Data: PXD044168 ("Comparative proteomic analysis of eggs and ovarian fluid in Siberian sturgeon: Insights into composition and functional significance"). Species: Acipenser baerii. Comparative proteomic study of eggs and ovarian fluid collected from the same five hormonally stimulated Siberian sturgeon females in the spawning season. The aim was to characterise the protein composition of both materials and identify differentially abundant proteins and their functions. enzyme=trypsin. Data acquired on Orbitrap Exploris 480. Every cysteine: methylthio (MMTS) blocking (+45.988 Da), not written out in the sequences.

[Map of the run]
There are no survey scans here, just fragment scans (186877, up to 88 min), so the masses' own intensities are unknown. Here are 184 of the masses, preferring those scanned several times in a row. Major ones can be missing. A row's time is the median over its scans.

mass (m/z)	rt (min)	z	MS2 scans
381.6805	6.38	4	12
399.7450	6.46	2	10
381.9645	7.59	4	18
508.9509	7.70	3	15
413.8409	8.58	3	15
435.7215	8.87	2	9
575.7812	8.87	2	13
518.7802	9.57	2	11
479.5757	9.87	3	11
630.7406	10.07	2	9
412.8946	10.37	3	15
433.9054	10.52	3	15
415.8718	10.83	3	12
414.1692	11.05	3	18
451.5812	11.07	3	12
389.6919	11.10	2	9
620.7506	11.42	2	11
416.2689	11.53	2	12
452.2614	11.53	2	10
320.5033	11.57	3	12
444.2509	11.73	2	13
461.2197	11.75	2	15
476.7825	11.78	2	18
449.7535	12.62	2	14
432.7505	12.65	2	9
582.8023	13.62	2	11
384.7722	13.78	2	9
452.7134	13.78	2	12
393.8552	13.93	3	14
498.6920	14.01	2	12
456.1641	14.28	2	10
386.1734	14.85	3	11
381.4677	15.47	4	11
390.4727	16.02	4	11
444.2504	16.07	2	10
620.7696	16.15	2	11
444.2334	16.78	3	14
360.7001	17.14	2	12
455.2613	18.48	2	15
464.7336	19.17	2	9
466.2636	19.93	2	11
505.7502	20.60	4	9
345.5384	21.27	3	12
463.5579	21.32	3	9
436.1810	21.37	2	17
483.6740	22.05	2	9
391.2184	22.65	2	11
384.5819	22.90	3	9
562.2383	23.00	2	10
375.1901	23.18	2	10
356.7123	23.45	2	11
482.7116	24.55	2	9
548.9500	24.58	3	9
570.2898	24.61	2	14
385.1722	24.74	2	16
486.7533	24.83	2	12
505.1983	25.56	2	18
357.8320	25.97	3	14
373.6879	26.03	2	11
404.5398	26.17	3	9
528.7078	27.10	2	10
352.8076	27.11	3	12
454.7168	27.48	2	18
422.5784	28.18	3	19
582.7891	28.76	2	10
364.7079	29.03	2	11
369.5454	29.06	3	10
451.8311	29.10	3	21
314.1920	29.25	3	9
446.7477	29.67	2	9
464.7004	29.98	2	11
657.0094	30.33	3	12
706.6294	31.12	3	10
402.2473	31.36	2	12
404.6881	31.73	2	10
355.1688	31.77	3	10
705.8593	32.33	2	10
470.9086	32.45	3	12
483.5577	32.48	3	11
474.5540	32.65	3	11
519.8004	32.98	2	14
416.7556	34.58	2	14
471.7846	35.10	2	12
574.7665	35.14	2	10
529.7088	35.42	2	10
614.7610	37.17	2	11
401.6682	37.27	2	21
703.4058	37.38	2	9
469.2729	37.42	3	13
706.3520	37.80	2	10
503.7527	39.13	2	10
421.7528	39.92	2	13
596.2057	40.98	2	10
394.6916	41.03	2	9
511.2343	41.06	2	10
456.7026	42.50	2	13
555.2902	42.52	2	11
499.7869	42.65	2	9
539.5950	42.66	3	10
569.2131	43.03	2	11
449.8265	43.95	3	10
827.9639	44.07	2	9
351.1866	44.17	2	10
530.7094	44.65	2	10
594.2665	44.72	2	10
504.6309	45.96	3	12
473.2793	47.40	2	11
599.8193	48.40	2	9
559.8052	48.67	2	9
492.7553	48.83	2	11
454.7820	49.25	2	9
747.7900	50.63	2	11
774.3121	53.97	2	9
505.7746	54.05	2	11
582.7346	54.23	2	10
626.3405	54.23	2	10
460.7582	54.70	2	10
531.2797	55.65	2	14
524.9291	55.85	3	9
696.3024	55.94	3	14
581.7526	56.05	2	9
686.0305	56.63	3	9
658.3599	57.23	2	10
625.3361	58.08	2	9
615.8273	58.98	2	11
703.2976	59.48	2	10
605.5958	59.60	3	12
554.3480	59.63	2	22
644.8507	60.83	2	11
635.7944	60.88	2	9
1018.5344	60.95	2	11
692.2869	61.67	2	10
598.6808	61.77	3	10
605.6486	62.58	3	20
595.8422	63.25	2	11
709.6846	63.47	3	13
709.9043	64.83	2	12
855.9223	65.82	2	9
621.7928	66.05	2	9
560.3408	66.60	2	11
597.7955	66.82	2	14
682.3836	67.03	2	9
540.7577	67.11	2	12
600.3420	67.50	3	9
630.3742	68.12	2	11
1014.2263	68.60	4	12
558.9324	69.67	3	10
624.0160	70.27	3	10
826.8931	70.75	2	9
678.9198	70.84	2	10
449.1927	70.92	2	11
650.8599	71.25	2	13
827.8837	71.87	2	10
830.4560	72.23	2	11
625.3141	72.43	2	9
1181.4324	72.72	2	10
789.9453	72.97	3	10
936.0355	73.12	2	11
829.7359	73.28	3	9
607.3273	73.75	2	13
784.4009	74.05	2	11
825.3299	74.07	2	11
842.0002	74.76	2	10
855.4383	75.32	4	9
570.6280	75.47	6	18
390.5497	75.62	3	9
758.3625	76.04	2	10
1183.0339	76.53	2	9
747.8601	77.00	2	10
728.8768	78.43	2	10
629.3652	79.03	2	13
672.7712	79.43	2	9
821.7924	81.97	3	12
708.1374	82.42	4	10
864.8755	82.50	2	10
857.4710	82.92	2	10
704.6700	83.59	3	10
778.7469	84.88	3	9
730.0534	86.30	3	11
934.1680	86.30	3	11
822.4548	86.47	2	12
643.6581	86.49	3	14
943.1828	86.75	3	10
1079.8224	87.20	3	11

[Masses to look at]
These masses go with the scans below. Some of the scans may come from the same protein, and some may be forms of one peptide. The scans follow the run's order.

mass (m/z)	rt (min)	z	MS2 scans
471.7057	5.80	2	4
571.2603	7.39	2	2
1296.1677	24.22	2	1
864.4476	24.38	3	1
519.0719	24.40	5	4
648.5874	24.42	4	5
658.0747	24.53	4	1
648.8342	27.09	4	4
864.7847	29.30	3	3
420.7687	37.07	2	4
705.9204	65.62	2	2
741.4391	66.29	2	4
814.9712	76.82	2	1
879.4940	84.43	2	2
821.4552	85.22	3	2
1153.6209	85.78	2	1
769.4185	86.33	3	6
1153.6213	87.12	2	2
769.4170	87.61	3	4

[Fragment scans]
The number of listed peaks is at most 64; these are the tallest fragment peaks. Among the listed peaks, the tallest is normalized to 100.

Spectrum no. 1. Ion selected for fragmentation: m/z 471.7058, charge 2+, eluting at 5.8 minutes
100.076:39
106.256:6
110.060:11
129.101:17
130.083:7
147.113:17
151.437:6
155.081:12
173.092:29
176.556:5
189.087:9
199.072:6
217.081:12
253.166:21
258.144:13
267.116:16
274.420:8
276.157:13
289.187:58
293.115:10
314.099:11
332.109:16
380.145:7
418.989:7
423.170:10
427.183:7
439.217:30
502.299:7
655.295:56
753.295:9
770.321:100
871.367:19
Annotated peaks: 770.321 = y6; 655.295 = y5; 439.217 = y3; 173.092 = b2; 871.367 = y7; 147.113 = y1; 129.101 = y1-H2O; 332.109 = int DSE; 276.157 = y2; 258.144 = y2-H2O; 217.081 = int TD; 155.081 = b2-H2O; 314.099 = int DSE-H2O; 293.115 = int EY; 753.295 = y6-NH3; 189.087 = int TD-CO; 380.145 = int SEY; 427.183 = y7-H2O^2; 199.072 = int TD-H2O
Peptide matches:
1. ATDSEYEK, probability 0.99
Protein: Vitellogenin (EOD39_12989, A0A662YPP2, Acipenser ruthenus)

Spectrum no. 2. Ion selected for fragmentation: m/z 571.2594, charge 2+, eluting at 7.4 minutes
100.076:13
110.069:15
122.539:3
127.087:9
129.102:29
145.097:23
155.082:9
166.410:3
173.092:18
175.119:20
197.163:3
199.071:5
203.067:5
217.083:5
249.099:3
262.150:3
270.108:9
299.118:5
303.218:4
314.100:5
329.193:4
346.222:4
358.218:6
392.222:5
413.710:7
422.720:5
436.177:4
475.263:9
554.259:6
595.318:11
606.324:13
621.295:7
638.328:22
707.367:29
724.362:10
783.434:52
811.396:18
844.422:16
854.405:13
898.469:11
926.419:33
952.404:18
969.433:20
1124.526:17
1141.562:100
Relative to scan 1, the neutral mass is about 199.11 Da heavier. Shared peaks include scan 1's b2. Shifted by that mass: that scan's y1 to 346.222 (y2 here), y2 to 475.263 (y3 here), y3 to 638.328 (y4 here), y5 to 854.405 (y6 here), y6 to 969.433 (y7 here).
Annotated peaks: 145.097 = a2; 638.328 = y4; 969.433 = y7; 175.119 = y1; 952.404 = y7-NH3; 173.092 = b2; 854.405 = y6; 155.082 = b2-H2O; 475.263 = y3; 270.108 = b3-H2O; 621.295 = y4-NH3; 346.222 = y2; 329.193 = y2-NH3
Peptide matches:
1. ATDSEYEK[Carbamyl]R, probability 0.90
Protein: Vitellogenin (EOD39_12989, A0A662YPP2, Acipenser ruthenus)

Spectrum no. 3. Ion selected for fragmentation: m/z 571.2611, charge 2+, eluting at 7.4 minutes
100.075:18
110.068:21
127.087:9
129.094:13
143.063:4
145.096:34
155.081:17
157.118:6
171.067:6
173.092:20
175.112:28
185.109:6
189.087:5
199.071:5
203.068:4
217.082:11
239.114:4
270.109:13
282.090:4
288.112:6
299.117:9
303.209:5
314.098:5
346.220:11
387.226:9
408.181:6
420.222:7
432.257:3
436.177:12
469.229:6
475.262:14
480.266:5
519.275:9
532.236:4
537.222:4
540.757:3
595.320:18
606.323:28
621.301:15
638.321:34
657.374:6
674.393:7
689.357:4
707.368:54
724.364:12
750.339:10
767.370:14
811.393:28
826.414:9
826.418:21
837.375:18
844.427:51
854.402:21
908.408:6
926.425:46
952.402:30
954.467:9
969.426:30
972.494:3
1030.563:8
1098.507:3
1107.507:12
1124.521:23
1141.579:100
The same precursor as scan 2 and at about the same time. Shared peaks include that scan's b2, y2, y3, y4, y6 and y7.
Annotated peaks: 145.096 = a2; 638.321 = y4; 952.402 = y7-NH3; 969.426 = y7; 854.402 = y6; 173.092 = b2; 837.375 = y6-NH3; 155.081 = b2-H2O; 621.301 = y4-NH3; 767.370 = y5; 475.262 = y3; 270.109 = b3-H2O; 346.220 = y2; 750.339 = y5-NH3
Peptide matches:
1. ATDSEYEK[Carbamyl]R, probability 0.90
Protein: Vitellogenin (EOD39_12989, A0A662YPP2, Acipenser ruthenus)

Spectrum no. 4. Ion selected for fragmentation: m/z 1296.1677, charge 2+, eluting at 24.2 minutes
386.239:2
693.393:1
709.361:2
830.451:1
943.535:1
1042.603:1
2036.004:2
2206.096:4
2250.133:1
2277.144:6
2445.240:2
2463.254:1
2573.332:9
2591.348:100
Annotated peaks: 2277.144 = b20; 2206.096 = b19; 386.239 = y4; 709.361 = y7; 2036.004 = y18; 2445.240 = b22; 2250.133 = y20; 1042.603 = b9; 943.535 = b8; 830.451 = b7; 693.393 = b6
Peptide matches:
1. IVETLHHLVQNNQEQVHADAPAK, probability 0.90
Protein: Vitellogenin (EOD39_12989, A0A662YPP2, Acipenser ruthenus)

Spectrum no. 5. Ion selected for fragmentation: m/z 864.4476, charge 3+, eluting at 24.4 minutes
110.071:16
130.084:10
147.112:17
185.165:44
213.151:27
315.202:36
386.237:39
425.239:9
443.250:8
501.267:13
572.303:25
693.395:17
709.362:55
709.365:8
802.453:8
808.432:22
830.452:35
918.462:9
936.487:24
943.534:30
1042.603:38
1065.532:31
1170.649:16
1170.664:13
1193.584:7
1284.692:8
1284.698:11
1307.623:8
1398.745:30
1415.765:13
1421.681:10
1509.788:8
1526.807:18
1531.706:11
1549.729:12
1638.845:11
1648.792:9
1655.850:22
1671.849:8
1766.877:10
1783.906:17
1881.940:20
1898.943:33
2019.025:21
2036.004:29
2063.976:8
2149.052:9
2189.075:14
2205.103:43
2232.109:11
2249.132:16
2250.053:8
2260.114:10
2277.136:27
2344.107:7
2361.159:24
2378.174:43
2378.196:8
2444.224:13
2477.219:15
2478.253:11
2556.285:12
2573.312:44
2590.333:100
Same neutral mass as scan 4, in a different charge state and at about the same time. The peaks in common include scan 4's b6, b7, b8, b9, b20, y4, y7 and y18.
Annotated peaks: 709.362 = y7; 185.165 = a2; 386.237 = y4; 1042.603 = b9; 315.202 = y3; 830.452 = b7; 1898.943 = y17; 1065.532 = y10; 943.534 = b8; 1398.745 = b12; 2036.004 = y18; 2277.136 = b20; 572.303 = y6; 2361.159 = y21-H2O; 936.487 = y9; 808.432 = y8; 1655.850 = b14; 1526.807 = b13; 693.395 = b6; 147.112 = y1; 1783.906 = b15; 2249.132 = a20; 110.071 = imm H; 2189.075 = b19-NH3; 501.267 = y5; 1170.664 = b10; 1549.729 = y14; 1284.698 = b11; 2232.109 = y20-H2O; 2478.253 = y22; 130.084 = y1-NH3; 1421.681 = y13; 1766.877 = b15-NH3; 2260.114 = b20-NH3; 425.239 = b4-H2O; 1648.792 = y15; 443.250 = b4; 1509.788 = b13-NH3; 1307.623 = y12; 802.453 = a7; 1193.584 = y11
Peptide matches:
1. IVETLHHLVQNNQEQVHADAPAK, probability 0.99
Protein: Vitellogenin (EOD39_12989, A0A662YPP2, Acipenser ruthenus)

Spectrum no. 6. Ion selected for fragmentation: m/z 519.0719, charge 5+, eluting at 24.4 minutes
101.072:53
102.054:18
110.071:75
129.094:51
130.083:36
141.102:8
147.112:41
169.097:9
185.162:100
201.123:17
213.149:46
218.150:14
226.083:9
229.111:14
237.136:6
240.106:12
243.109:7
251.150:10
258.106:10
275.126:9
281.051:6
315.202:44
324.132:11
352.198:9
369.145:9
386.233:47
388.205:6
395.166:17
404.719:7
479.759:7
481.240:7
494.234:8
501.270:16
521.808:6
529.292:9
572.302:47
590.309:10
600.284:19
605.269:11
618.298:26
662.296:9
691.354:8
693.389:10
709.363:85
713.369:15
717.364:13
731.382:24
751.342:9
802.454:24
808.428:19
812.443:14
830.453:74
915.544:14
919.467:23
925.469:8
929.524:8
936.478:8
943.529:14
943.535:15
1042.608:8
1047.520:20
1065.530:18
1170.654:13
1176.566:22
The same neutral mass as scan 5, at another charge and at about the same time. Recurring here: scan 5's y3, y4, y5, y6, y7, y8, y9 and y10.
Annotated peaks: 185.162 = a2; 709.363 = y7; 110.071 = imm H; 830.453 = b7; 101.072 = imm Q; 572.302 = y6; 386.233 = y4; 315.202 = y3; 147.112 = y1; 802.454 = a7; 919.467 = y9-NH3; 1176.566 = y11-NH3; 1047.520 = y10-H2O; 808.428 = y8; 102.054 = imm E; 1065.530 = y10; 395.166 = int HADA; 201.123 = y2-NH3; 501.270 = y5; 943.535 = b8; 812.443 = b7-H2O; 218.150 = y2; 915.544 = a8; 1170.654 = b10; 324.132 = int HAD; 693.389 = b6; 251.150 = int LH; 258.106 = int QE; 169.097 = int AP; 275.126 = int HH; 352.198 = int TLH; 141.102 = int AP-CO; 936.478 = y9; 691.354 = y7-H2O; 494.234 = int EQVH; 1042.608 = b9; 243.109 = int QN; 481.240 = int ETLH; 404.719 = y8^2; 388.205 = int LHH; 237.136 = int VH; 521.808 = b9^2
Peptide matches:
1. IVETLHHLVQNNQEQVHADAPAK, probability 0.99
Protein: Vitellogenin (EOD39_12989, A0A662YPP2, Acipenser ruthenus)

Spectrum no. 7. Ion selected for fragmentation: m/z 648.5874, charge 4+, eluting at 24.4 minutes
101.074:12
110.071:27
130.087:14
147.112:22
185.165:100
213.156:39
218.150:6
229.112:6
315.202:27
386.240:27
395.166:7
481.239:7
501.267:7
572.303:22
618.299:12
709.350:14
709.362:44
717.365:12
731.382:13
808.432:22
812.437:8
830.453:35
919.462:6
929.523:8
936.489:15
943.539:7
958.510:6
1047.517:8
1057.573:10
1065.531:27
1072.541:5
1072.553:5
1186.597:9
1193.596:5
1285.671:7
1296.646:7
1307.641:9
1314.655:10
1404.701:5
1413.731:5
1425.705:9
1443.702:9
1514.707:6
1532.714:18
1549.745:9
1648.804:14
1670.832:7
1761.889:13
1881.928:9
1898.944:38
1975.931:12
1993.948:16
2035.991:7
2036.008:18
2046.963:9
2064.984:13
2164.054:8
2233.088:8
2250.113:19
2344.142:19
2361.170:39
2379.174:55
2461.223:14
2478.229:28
The same neutral mass as scan 4, at another charge and at about the same time. Shared peaks include scan 4's b7, b8, y4, y7 and y18.
Annotated peaks: 185.165 = a2; 2379.174 = y21; 709.362 = y7; 2361.170 = y21-H2O; 1898.944 = y17; 830.453 = b7; 2478.229 = y22; 1065.531 = y10; 110.071 = imm H; 315.202 = y3; 386.240 = y4; 572.303 = y6; 147.112 = y1; 808.432 = y8; 1532.714 = y14-NH3; 2036.008 = y18; 936.489 = y9; 130.087 = y1-NH3; 2461.223 = y22-NH3; 1648.804 = y15; 1761.889 = y16; 1549.745 = y14; 1881.928 = y17-NH3; 1307.641 = y12; 1047.517 = y10-H2O; 812.437 = b7-H2O; 501.267 = y5; 481.239 = int ETLH; 943.539 = b8; 395.166 = int HADA; 919.462 = y9-NH3; 218.150 = y2; 1193.596 = y11
Peptide matches:
1. IVETLHHLVQNNQEQVHADAPAK, probability 0.99
Protein: Vitellogenin (EOD39_12989, A0A662YPP2, Acipenser ruthenus)

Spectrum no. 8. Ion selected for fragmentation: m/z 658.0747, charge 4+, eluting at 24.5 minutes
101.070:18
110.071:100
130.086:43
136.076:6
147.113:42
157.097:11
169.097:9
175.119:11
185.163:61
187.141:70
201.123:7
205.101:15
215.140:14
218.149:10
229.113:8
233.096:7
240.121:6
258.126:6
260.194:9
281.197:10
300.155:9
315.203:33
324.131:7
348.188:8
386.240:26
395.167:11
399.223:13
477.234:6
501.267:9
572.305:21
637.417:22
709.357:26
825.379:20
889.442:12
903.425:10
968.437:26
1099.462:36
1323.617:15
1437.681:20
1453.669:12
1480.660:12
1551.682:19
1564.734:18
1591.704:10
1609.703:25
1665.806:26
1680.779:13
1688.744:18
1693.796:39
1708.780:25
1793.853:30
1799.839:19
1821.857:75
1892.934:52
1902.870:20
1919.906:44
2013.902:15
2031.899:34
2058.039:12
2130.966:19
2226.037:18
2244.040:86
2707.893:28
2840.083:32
Annotated peaks: 110.071 = imm H; 2244.040 = b19; 1821.857 = b15; 185.163 = a2; 130.086 = y1-NH3; 147.113 = y1; 1693.796 = b14; 315.203 = y3; 1793.853 = a15; 1665.806 = a14; 709.357 = y7; 386.240 = y4; 572.305 = y6; 1799.839 = y16; 101.070 = imm Q; 2226.037 = b19-H2O; 215.140 = int TL; 395.167 = int HADA; 218.149 = y2; 169.097 = int AP; 501.267 = y5; 201.123 = y2-NH3; 324.131 = int HAD
Peptide matches:
1. IVETLHHLVQNNQEQVHADAPAK, carrying a calcium ion in place of two protons (+37.947 Da) at an undetermined site, probability 0.40
2. other, probability 0.60
Protein: Vitellogenin (EOD39_12989, A0A662YPP2, Acipenser ruthenus), if the peptide is right

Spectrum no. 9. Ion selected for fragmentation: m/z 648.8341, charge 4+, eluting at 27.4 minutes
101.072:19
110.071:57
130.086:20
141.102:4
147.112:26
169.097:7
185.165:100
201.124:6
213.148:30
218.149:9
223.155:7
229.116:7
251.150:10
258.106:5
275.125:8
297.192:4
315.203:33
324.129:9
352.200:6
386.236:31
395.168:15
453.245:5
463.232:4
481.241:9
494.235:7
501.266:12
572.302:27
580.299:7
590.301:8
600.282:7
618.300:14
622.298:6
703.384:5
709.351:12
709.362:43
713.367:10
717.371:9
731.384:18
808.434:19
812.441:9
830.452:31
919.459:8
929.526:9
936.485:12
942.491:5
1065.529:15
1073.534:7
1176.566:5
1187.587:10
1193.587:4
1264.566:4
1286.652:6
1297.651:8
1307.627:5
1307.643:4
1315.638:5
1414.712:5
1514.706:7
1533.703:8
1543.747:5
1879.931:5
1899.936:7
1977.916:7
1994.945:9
Relative to scan 6, the neutral mass is about 0.98 Da heavier. Recurring here: scan 6's y3, y4, y5, y6, y7, y8, y9 and y10.
Annotated peaks: 185.165 = a2; 110.071 = imm H; 709.362 = y7; 315.203 = y3; 386.236 = y4; 830.452 = b7; 572.302 = y6; 147.112 = y1; 130.086 = y1-NH3; 808.434 = y8; 101.072 = imm Q; 395.168 = int HADA; 1065.529 = y10; 936.485 = y9; 501.266 = y5; 251.150 = int LH; 481.241 = int ETLH; 324.129 = int HAD; 717.371 = y19^3; 218.149 = y2; 812.441 = b7-H2O; 1533.703 = y14-NH3; 919.459 = y9-NH3; 275.125 = int HH; 169.097 = int AP; 494.235 = int EQVH; 1899.936 = y17; 229.116 = int VE; 223.155 = int LH-CO; 201.124 = y2-NH3; 352.200 = int TLH; 942.491 = b16^2; 1176.566 = y11-NH3; 1307.627 = y12; 258.106 = int QE; 1193.587 = y11; 297.192 = y3-H2O; 141.102 = int AP-CO
Peptide matches:
1. IVETLHHLVQN[Deamidated]NQEQVHADAPAK, probability 0.65
2. IVETLHHLVQNN[Deamidated]QEQVHADAPAK, probability 0.20
3. IVETLHHLVQ[Deamidated]NNQEQVHADAPAK, probability 0.10
These differ only in where the modification sits.
Protein: Vitellogenin (EOD39_12989, A0A662YPP2, Acipenser ruthenus)

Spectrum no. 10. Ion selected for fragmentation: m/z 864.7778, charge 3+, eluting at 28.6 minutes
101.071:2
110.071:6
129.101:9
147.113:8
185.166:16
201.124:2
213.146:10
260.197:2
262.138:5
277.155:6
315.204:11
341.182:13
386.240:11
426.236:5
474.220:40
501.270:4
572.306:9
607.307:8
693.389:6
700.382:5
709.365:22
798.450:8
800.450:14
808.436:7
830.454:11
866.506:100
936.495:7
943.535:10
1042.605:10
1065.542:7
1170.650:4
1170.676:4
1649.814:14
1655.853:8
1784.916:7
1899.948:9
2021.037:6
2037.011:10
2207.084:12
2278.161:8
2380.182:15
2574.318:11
Compared with scan 6, the neutral mass is about 0.99 Da heavier. Shared peaks include that scan's y3, y4, y5, y6, y7, y8, y9 and y10.
Annotated peaks: 709.365 = y7; 185.166 = a2; 2380.182 = y21; 1649.814 = y15; 2207.084 = b19; 315.204 = y3; 386.240 = y4; 830.454 = b7; 943.535 = b8; 1042.605 = b9; 2037.011 = y18; 572.306 = y6; 1899.948 = y17; 129.101 = y1-H2O; 2278.161 = b20; 147.113 = y1; 936.495 = y9; 1065.542 = y10; 1784.916 = b15; 808.436 = y8; 2021.037 = b17; 110.071 = imm H; 693.389 = b6; 700.382 = b12^2; 501.270 = y5; 1170.650 = b10; 201.124 = y2-NH3; 101.071 = imm Q
Peptide matches:
1. IVETLHHLVQNN[Deamidated]QEQVHADAPAK, probability 0.60
2. IVETLHHLVQN[Deamidated]NQEQVHADAPAK, probability 0.35
These differ only in where the modification sits.
Protein: Vitellogenin (EOD39_12989, A0A662YPP2, Acipenser ruthenus)

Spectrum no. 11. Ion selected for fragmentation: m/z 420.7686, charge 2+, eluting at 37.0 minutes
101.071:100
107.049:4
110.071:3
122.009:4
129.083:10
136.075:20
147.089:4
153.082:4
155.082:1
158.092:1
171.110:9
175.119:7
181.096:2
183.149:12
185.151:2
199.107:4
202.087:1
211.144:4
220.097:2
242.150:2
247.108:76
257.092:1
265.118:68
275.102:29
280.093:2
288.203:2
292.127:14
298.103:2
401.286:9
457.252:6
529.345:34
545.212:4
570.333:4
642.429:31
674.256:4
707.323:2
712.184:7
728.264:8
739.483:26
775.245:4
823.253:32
Annotated peaks: 101.071 = imm Q; 529.345 = y4; 642.429 = y5; 739.483 = y6; 171.110 = a2; 401.286 = y3; 175.119 = y1; 199.107 = b2; 288.203 = y2; 181.096 = b2-H2O; 158.092 = y1-NH3
Peptide matches:
1. TPIQLIR, probability 0.99
Protein: Vitellogenin (EOD39_12989, A0A662YPP2, Acipenser ruthenus)

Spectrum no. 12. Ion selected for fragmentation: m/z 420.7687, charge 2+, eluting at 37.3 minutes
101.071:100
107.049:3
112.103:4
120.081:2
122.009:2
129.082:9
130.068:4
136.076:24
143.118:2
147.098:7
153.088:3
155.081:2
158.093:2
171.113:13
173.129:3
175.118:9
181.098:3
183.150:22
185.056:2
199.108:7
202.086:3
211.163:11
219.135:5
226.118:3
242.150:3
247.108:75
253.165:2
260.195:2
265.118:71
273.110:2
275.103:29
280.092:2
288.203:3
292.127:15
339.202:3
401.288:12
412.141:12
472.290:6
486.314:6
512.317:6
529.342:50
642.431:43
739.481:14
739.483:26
The same precursor as scan 11 and at about the same time. Shared peaks include that scan's b2, y1, y2, y3, y4, y5 and y6.
Annotated peaks: 101.071 = imm Q; 529.342 = y4; 642.431 = y5; 739.483 = y6; 171.113 = a2; 401.288 = y3; 175.118 = y1; 199.108 = b2; 512.317 = y4-NH3; 288.203 = y2; 339.202 = int PIQ; 181.098 = b2-H2O; 158.093 = y1-NH3
Peptide matches:
1. TPIQLIR, probability 0.99
Protein: Vitellogenin (EOD39_12989, A0A662YPP2, Acipenser ruthenus)

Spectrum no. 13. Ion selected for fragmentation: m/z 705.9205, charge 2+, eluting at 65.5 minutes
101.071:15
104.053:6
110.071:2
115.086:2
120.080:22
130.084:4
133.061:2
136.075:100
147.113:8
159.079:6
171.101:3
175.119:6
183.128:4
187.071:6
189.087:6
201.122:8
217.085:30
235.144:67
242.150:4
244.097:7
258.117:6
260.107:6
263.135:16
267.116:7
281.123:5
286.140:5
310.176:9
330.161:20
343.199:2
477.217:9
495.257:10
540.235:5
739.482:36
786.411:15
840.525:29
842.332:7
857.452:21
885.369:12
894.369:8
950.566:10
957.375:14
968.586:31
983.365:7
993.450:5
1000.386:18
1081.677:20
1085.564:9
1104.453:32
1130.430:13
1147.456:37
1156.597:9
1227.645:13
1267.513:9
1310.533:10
Annotated peaks: 739.482 = y6; 968.586 = y8; 217.085 = b2; 840.525 = y7; 330.161 = b3; 1081.677 = y9; 101.071 = imm Q; 950.566 = y8-H2O; 189.087 = a2; 175.119 = y1; 343.199 = int LQT
Peptide matches:
1. SEILQTPIQLIR, probability 0.99
Protein: Vitellogenin (EOD39_12989, A0A662YPP2, Acipenser ruthenus)

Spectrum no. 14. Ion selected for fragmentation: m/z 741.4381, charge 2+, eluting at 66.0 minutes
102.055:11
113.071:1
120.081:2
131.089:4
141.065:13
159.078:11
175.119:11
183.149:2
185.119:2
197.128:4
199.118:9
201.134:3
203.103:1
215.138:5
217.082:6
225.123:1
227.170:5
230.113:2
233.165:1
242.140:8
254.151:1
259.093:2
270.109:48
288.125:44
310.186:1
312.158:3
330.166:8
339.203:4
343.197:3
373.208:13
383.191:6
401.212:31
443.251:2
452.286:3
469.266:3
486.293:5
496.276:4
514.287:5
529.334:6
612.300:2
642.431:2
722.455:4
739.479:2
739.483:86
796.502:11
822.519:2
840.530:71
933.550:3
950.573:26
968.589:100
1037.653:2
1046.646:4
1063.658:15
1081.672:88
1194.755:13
Against scan 13, this peptide measures about 71.04 Da heavier. Recurring here: that scan's y1, y6, y7, y8 and y9.
Annotated peaks: 968.589 = y8; 1081.672 = y9; 739.483 = y6; 840.530 = y7; 270.109 = b3-H2O; 950.573 = y8-H2O; 1063.658 = y9-H2O; 1194.755 = y10; 141.065 = b2-H2O; 175.119 = y1; 102.055 = imm E; 159.078 = b2; 330.166 = int SEI; 383.191 = b4-H2O; 217.082 = int SE; 514.287 = b5; 486.293 = a5; 496.276 = b5-H2O; 722.455 = y6-NH3; 339.203 = int PIQ; 452.286 = int PIQL; 343.197 = int LQT; 312.158 = int SEI-H2O; 230.113 = int QT; 822.519 = y7-H2O; 443.251 = int SEIL; 642.431 = y5
Peptide matches:
1. ASEILQTPIQLIR, probability 0.99
Protein: Vitellogenin (EOD39_12989, A0A662YPP2, Acipenser ruthenus)

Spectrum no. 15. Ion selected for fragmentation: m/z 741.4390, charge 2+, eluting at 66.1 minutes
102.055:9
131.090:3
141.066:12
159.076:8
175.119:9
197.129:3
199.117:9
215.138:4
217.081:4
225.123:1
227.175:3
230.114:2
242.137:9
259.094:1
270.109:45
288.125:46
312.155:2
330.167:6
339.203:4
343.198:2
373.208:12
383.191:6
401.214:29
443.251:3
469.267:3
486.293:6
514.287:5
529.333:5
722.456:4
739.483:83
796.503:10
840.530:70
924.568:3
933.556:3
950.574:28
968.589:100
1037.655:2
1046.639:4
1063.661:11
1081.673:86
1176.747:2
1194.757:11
The same precursor as scan 14 and at about the same time. The peaks in common include scan 14's b2, b5, y1, y6, y7, y8, y9 and y10.
Annotated peaks: 968.589 = y8; 1081.673 = y9; 739.483 = y6; 840.530 = y7; 270.109 = b3-H2O; 950.574 = y8-H2O; 141.066 = b2-H2O; 1194.757 = y10; 1063.661 = y9-H2O; 175.119 = y1; 102.055 = imm E; 159.076 = b2; 330.167 = int SEI; 383.191 = b4-H2O; 486.293 = a5; 514.287 = b5; 217.081 = int SE; 722.456 = y6-NH3; 339.203 = int PIQ; 227.175 = int IL; 443.251 = int SEIL; 1176.747 = y10-H2O; 312.155 = int SEI-H2O; 343.198 = int LQT; 230.114 = int QT
Peptide matches:
1. ASEILQTPIQLIR, probability 0.99
Protein: Vitellogenin (EOD39_12989, A0A662YPP2, Acipenser ruthenus)

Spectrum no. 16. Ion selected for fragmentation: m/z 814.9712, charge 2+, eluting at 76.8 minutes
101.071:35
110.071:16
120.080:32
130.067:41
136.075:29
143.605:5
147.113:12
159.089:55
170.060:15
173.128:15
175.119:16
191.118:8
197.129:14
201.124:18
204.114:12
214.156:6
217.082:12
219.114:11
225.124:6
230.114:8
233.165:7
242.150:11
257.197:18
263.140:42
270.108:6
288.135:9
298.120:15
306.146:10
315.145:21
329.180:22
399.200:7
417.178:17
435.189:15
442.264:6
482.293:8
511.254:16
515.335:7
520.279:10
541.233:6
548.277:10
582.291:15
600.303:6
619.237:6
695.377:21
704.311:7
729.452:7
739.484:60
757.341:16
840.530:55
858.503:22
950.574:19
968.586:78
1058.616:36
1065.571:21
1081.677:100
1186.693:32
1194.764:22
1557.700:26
Relative to scan 15, the neutral mass is about 147.06 Da heavier. Recurring here: that scan's y1, y6, y7, y8, y9 and y10. Moved by the same mass: that scan's b2 to 306.146 (b3 here).
Annotated peaks: 1081.677 = y9; 968.586 = y8; 739.484 = y6; 840.530 = y7; 101.071 = imm Q; 120.080 = imm F; 1194.764 = y10; 950.574 = y8-H2O; 417.178 = b4-H2O; 175.119 = y1; 435.189 = b4; 219.114 = b2; 306.146 = b3; 520.279 = a5; 548.277 = b5; 288.135 = b3-H2O; 191.118 = a2
Peptide matches:
1. FASEILQTPIQLIR, probability 0.99
Protein: Vitellogenin (EOD39_12989, A0A662YPP2, Acipenser ruthenus)

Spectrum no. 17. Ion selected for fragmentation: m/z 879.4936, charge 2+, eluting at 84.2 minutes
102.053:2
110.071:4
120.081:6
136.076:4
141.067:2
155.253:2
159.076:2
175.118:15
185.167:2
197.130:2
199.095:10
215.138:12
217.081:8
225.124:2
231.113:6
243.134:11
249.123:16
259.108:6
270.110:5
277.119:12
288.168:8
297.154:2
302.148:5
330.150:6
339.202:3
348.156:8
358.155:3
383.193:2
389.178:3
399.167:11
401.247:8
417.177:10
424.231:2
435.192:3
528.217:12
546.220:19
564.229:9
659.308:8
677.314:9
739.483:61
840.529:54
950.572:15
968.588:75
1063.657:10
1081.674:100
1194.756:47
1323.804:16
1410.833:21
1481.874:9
Relative to scan 16, this peptide measures about 129.04 Da heavier. Shared peaks include that scan's y1, y6, y7, y8, y9 and y10. Moved by the same mass: that scan's b2 to 348.156 (b3 here), b3 to 435.192 (b4 here), b4 to 564.229 (b5 here), b5 to 677.314 (b6 here).
Annotated peaks: 1081.674 = y9; 968.588 = y8; 739.483 = y6; 840.529 = y7; 1194.756 = y10; 1410.833 = y12; 546.220 = b5-H2O; 249.123 = a2; 1323.804 = y11; 175.118 = y1; 950.572 = y8-H2O; 215.138 = int EI-CO; 277.119 = b2; 243.134 = int EI; 1063.657 = y9-H2O; 417.177 = b4-H2O; 1481.874 = y13; 677.314 = b6; 564.229 = b5; 348.156 = b3; 659.308 = b6-H2O; 217.081 = int SE; 330.150 = b3-H2O; 120.081 = imm F; 259.108 = b2-H2O; 435.192 = b4; 339.202 = int PIQ; 225.124 = int EI-H2O; 159.076 = int AS; 141.067 = int AS-H2O; 102.053 = a1
Peptide matches:
1. EFASEILQTPIQLIR, probability 0.99
Protein: Vitellogenin (EOD39_12989, A0A662YPP2, Acipenser ruthenus)

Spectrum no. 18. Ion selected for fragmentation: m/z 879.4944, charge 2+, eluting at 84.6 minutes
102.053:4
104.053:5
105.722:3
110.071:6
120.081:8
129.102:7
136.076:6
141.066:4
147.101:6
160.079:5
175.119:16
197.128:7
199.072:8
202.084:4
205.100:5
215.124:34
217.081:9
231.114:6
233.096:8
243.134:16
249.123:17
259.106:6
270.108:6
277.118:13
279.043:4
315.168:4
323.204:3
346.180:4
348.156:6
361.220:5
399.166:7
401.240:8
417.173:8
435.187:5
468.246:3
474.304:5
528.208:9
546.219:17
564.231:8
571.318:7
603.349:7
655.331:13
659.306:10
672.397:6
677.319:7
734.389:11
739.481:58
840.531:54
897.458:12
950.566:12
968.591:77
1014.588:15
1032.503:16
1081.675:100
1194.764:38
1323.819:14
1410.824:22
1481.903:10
Same precursor as scan 17 and at about the same time. Shared peaks include scan 17's y1, y6, y7, y8, y9, y10, y11 and y12.
Annotated peaks: 1081.675 = y9; 968.591 = y8; 739.481 = y6; 840.531 = y7; 1194.764 = y10; 1410.824 = y12; 249.123 = a2; 546.219 = b5-H2O; 175.119 = y1; 243.134 = int EI; 1323.819 = y11; 277.118 = b2; 950.566 = y8-H2O; 659.306 = b6-H2O; 217.081 = int SE; 564.231 = b5; 120.081 = imm F; 199.072 = int SE-H2O; 417.173 = b4-H2O; 677.319 = b6; 348.156 = b3; 259.106 = b2-H2O; 435.187 = b4; 102.053 = a1
Peptide matches:
1. EFASEILQTPIQLIR, probability 0.99
Protein: Vitellogenin (EOD39_12989, A0A662YPP2, Acipenser ruthenus)

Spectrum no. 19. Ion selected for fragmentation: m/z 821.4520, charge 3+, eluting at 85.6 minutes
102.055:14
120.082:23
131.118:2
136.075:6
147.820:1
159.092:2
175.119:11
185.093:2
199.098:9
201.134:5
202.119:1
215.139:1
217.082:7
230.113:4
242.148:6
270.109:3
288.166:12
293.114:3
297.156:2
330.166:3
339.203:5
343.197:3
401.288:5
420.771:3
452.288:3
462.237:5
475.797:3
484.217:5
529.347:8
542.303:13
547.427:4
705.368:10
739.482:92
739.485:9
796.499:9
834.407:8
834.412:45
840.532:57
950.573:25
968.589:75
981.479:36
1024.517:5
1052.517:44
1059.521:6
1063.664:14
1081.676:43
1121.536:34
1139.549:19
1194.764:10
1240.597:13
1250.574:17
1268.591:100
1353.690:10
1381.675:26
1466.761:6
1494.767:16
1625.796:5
Against scan 18, the neutral mass is about 704.36 Da heavier. Recurring here: that scan's y1, y6, y7, y8, y9 and y10. Moved by the same mass: that scan's b2 to 981.479 (b8 here), b3 to 1052.517 (b9 here), b4 to 1139.549 (b10 here), b5 to 1268.591 (b11 here), b6 to 1381.675 (b12 here).
Annotated peaks: 1268.591 = b11; 739.482 = y6; 968.589 = y8; 840.532 = y7; 834.412 = b7; 1052.517 = b9; 1081.676 = y9; 981.479 = b8; 1121.536 = b10-H2O; 1381.675 = b12; 950.573 = y8-H2O; 120.082 = imm F; 1139.549 = b10; 1250.574 = b11-H2O; 1494.767 = b13; 1063.664 = y9-H2O; 102.055 = imm E; 542.303 = b5; 1240.597 = a11; 175.119 = y1; 705.368 = b6; 1194.764 = y10; 1353.690 = a12; 529.347 = y4; 217.082 = int SE; 136.075 = imm Y; 1466.761 = a13; 242.148 = int LQ; 401.288 = y3; 339.203 = int PIQ; 1024.517 = a9; 230.113 = int QT; 452.288 = int PIQL; 293.114 = int YE; 475.797 = y8-H2O^2; 330.166 = int SEI; 343.197 = int LQT; 420.771 = y7^2; 202.119 = int QT-CO
Peptide matches:
1. RGSLQYEFASEILQTPIQLIR, probability 0.99
Protein: Vitellogenin (EOD39_12989, A0A662YPP2, Acipenser ruthenus)

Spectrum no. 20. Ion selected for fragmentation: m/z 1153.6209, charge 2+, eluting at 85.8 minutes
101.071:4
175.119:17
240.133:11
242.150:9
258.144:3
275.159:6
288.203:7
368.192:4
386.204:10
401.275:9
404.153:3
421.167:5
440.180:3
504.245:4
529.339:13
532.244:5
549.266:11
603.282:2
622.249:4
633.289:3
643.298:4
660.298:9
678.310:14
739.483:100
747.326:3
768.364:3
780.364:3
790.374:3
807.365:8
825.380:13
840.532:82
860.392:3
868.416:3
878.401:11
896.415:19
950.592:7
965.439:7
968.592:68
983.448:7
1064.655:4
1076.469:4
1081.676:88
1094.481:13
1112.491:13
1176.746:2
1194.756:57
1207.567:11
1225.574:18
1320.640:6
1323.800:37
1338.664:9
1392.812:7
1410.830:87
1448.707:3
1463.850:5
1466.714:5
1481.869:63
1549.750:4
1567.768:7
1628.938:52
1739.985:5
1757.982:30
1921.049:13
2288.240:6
Compared with scan 19, this peptide measures about 156.11 Da lighter. Shared peaks include scan 19's y1, y6, y7, y8, y9 and y10. Shifted by that mass: scan 19's b5 to 386.204 (b4 here), b6 to 549.266 (b5 here), b7 to 678.310 (b6 here), b8 to 825.380 (b7 here), b9 to 896.415 (b8 here).
Annotated peaks: 739.483 = y6; 1081.676 = y9; 1410.830 = y12; 840.532 = y7; 968.592 = y8; 1481.869 = y13; 1194.756 = y10; 1628.938 = y14; 1323.800 = y11; 1757.982 = y15; 896.415 = b8; 1225.574 = b11; 175.119 = y1; 678.310 = b6; 1094.481 = b10-H2O; 825.380 = b7; 1921.049 = y16; 1112.491 = b10; 240.133 = b3-H2O; 1207.567 = b11-H2O; 878.401 = b8-H2O; 549.266 = b5; 386.204 = b4; 1338.664 = b12; 242.150 = int LQ; 660.298 = b6-H2O; 807.365 = b7-H2O; 1392.812 = y12-H2O; 288.203 = y2; 1567.768 = b14; 983.448 = b9; 965.439 = b9-H2O; 1320.640 = b12-H2O; 1463.850 = y13-H2O; 532.244 = b5-NH3; 1466.714 = b13; 1739.985 = y15-H2O; 1549.750 = b14-H2O; 1064.655 = y9-NH3; 101.071 = imm Q; 368.192 = b4-H2O; 440.180 = int YEF; 258.144 = b3; 868.416 = a8; 1448.707 = b13-H2O; 1176.746 = y10-H2O
Peptide matches:
1. GSLQYEFASEILQTPIQLIR, probability 0.99
Protein: Vitellogenin (EOD39_12989, A0A662YPP2, Acipenser ruthenus)

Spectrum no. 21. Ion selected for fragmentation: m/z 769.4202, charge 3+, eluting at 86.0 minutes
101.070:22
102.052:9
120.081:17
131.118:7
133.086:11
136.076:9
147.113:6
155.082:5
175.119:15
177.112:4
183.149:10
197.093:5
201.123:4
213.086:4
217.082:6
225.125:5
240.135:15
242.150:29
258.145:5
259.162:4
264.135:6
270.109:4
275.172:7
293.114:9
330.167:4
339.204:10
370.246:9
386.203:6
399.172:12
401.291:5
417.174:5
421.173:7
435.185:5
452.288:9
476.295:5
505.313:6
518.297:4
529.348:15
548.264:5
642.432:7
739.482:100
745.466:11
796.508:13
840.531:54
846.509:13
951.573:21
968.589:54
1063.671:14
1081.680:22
Same neutral mass as scan 20, at another charge and at about the same time. Shared peaks include scan 20's b3, b4, y1, y6, y7, y8 and y9.
Annotated peaks: 739.482 = y6; 968.589 = y8; 840.531 = y7; 242.150 = int LQ; 1081.680 = y9; 101.070 = imm Q; 951.573 = y8-NH3; 120.081 = imm F; 240.135 = b3-H2O; 175.119 = y1; 529.348 = y4; 1063.671 = y9-H2O; 339.204 = int PIQ; 452.288 = int PIQL; 370.246 = y6^2; 293.114 = int YE; 136.076 = imm Y; 642.432 = y5; 421.173 = int QYE; 217.082 = int SE; 386.203 = b4; 435.185 = int EFAS; 258.145 = b3; 401.291 = y3; 330.167 = int SEI; 201.123 = int SL
Peptide matches:
1. GSLQYEFASEILQTPIQLIR, probability 0.99
Protein: Vitellogenin (EOD39_12989, A0A662YPP2, Acipenser ruthenus)

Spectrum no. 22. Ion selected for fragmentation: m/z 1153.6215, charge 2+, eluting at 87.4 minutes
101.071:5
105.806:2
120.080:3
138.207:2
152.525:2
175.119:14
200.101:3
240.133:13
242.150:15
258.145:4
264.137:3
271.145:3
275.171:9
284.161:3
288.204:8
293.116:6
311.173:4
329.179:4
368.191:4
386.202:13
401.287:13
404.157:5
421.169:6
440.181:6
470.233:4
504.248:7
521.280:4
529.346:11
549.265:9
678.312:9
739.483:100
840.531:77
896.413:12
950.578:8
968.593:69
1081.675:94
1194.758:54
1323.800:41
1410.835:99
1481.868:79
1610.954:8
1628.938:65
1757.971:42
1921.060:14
Same precursor as scan 20, but 2 min later. Recurring here: that scan's y9, y10, y11, y12, y13, y14, y15 and y16.
Annotated peaks: 739.483 = y6; 1410.835 = y12; 1081.675 = y9; 1481.868 = y13; 840.531 = y7; 968.593 = y8; 1628.938 = y14; 1194.758 = y10; 1757.971 = y15; 1323.800 = y11; 242.150 = int LQ; 175.119 = y1; 1921.060 = y16; 240.133 = b3-H2O; 401.287 = y3; 386.202 = b4; 896.413 = b8; 529.346 = y4; 678.312 = b6; 549.265 = b5; 288.204 = y2; 950.578 = y8-H2O; 440.181 = int YEF; 421.169 = int QYE; 293.116 = int YE; 101.071 = imm Q; 368.191 = b4-H2O; 258.145 = b3; 120.080 = imm F
Peptide matches:
1. GSLQYEFASEILQTPIQLIR, probability 0.99
Protein: Vitellogenin (EOD39_12989, A0A662YPP2, Acipenser ruthenus)

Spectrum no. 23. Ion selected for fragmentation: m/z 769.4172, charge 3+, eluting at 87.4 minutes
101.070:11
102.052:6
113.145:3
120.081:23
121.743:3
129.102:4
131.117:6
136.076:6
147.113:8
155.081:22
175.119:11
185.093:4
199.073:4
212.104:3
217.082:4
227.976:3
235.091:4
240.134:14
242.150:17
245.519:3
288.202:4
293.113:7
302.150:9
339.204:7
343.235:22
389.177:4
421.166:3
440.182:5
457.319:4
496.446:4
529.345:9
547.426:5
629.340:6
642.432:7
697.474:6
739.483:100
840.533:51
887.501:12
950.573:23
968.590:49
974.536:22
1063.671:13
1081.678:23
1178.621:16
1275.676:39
The same neutral mass as scan 22, in a different charge state and at about the same time. The peaks in common include scan 22's y1, y2, y4, y6, y7, y8 and y9.
Annotated peaks: 739.483 = y6; 840.533 = y7; 968.590 = y8; 1081.678 = y9; 120.081 = imm F; 950.573 = y8-H2O; 242.150 = int LQ; 240.134 = b3-H2O; 1063.671 = y9-H2O; 175.119 = y1; 101.070 = imm Q; 529.345 = y4; 642.432 = y5; 293.113 = int YE; 339.204 = int PIQ; 136.076 = imm Y; 440.182 = int YEF; 288.202 = y2; 217.082 = int SE; 199.073 = int SE-H2O
Peptide matches:
1. GSLQYEFASEILQTPIQLIR, probability 0.90
Protein: Vitellogenin (EOD39_12989, A0A662YPP2, Acipenser ruthenus)

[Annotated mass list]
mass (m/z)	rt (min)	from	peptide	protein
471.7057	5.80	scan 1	ATDSEYEK	Vitellogenin (A0A662YPP2)
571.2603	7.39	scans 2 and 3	ATDSEYEK[Carbamyl]R	Vitellogenin (A0A662YPP2)
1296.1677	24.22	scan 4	IVETLHHLVQNNQEQVHADAPAK	Vitellogenin (A0A662YPP2)
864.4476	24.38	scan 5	IVETLHHLVQNNQEQVHADAPAK	Vitellogenin (A0A662YPP2)
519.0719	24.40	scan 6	IVETLHHLVQNNQEQVHADAPAK	Vitellogenin (A0A662YPP2)
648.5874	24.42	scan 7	IVETLHHLVQNNQEQVHADAPAK	Vitellogenin (A0A662YPP2)
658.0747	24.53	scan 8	IVETLHHLVQNNQEQVHADAPAK + a calcium ion in place of two protons (+37.947 Da) (site open) (only a guess)	Vitellogenin (A0A662YPP2), if the peptide is right
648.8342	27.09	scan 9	IVETLHHLVQN[Deamidated]NQEQVHADAPAK (site uncertain)	Vitellogenin (A0A662YPP2)
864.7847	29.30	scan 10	IVETLHHLVQNN[Deamidated]QEQVHADAPAK (site uncertain)	Vitellogenin (A0A662YPP2)
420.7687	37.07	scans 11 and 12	TPIQLIR	Vitellogenin (A0A662YPP2)
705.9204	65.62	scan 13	SEILQTPIQLIR	Vitellogenin (A0A662YPP2)
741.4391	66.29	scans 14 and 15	ASEILQTPIQLIR	Vitellogenin (A0A662YPP2)
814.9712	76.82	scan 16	FASEILQTPIQLIR	Vitellogenin (A0A662YPP2)
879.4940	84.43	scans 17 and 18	EFASEILQTPIQLIR	Vitellogenin (A0A662YPP2)
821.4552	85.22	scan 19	RGSLQYEFASEILQTPIQLIR	Vitellogenin (A0A662YPP2)
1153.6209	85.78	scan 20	GSLQYEFASEILQTPIQLIR	Vitellogenin (A0A662YPP2)
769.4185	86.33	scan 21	GSLQYEFASEILQTPIQLIR	Vitellogenin (A0A662YPP2)
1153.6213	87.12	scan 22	GSLQYEFASEILQTPIQLIR	Vitellogenin (A0A662YPP2)
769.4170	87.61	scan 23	GSLQYEFASEILQTPIQLIR	Vitellogenin (A0A662YPP2)

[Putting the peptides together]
- Scans 1, 2, 3, 4, 5, 6, 7, 9, 10, 11, 12, 13, 14, 15, 16, 17, 18, 19, 20, 21, 22 and 23: 10 peptides of Vitellogenin (EOD39_12989, A0A662YPP2, Acipenser ruthenus). These scans cover residues 270-298 and 306-328 of its 1635 residues. Scan 8 may belong here too.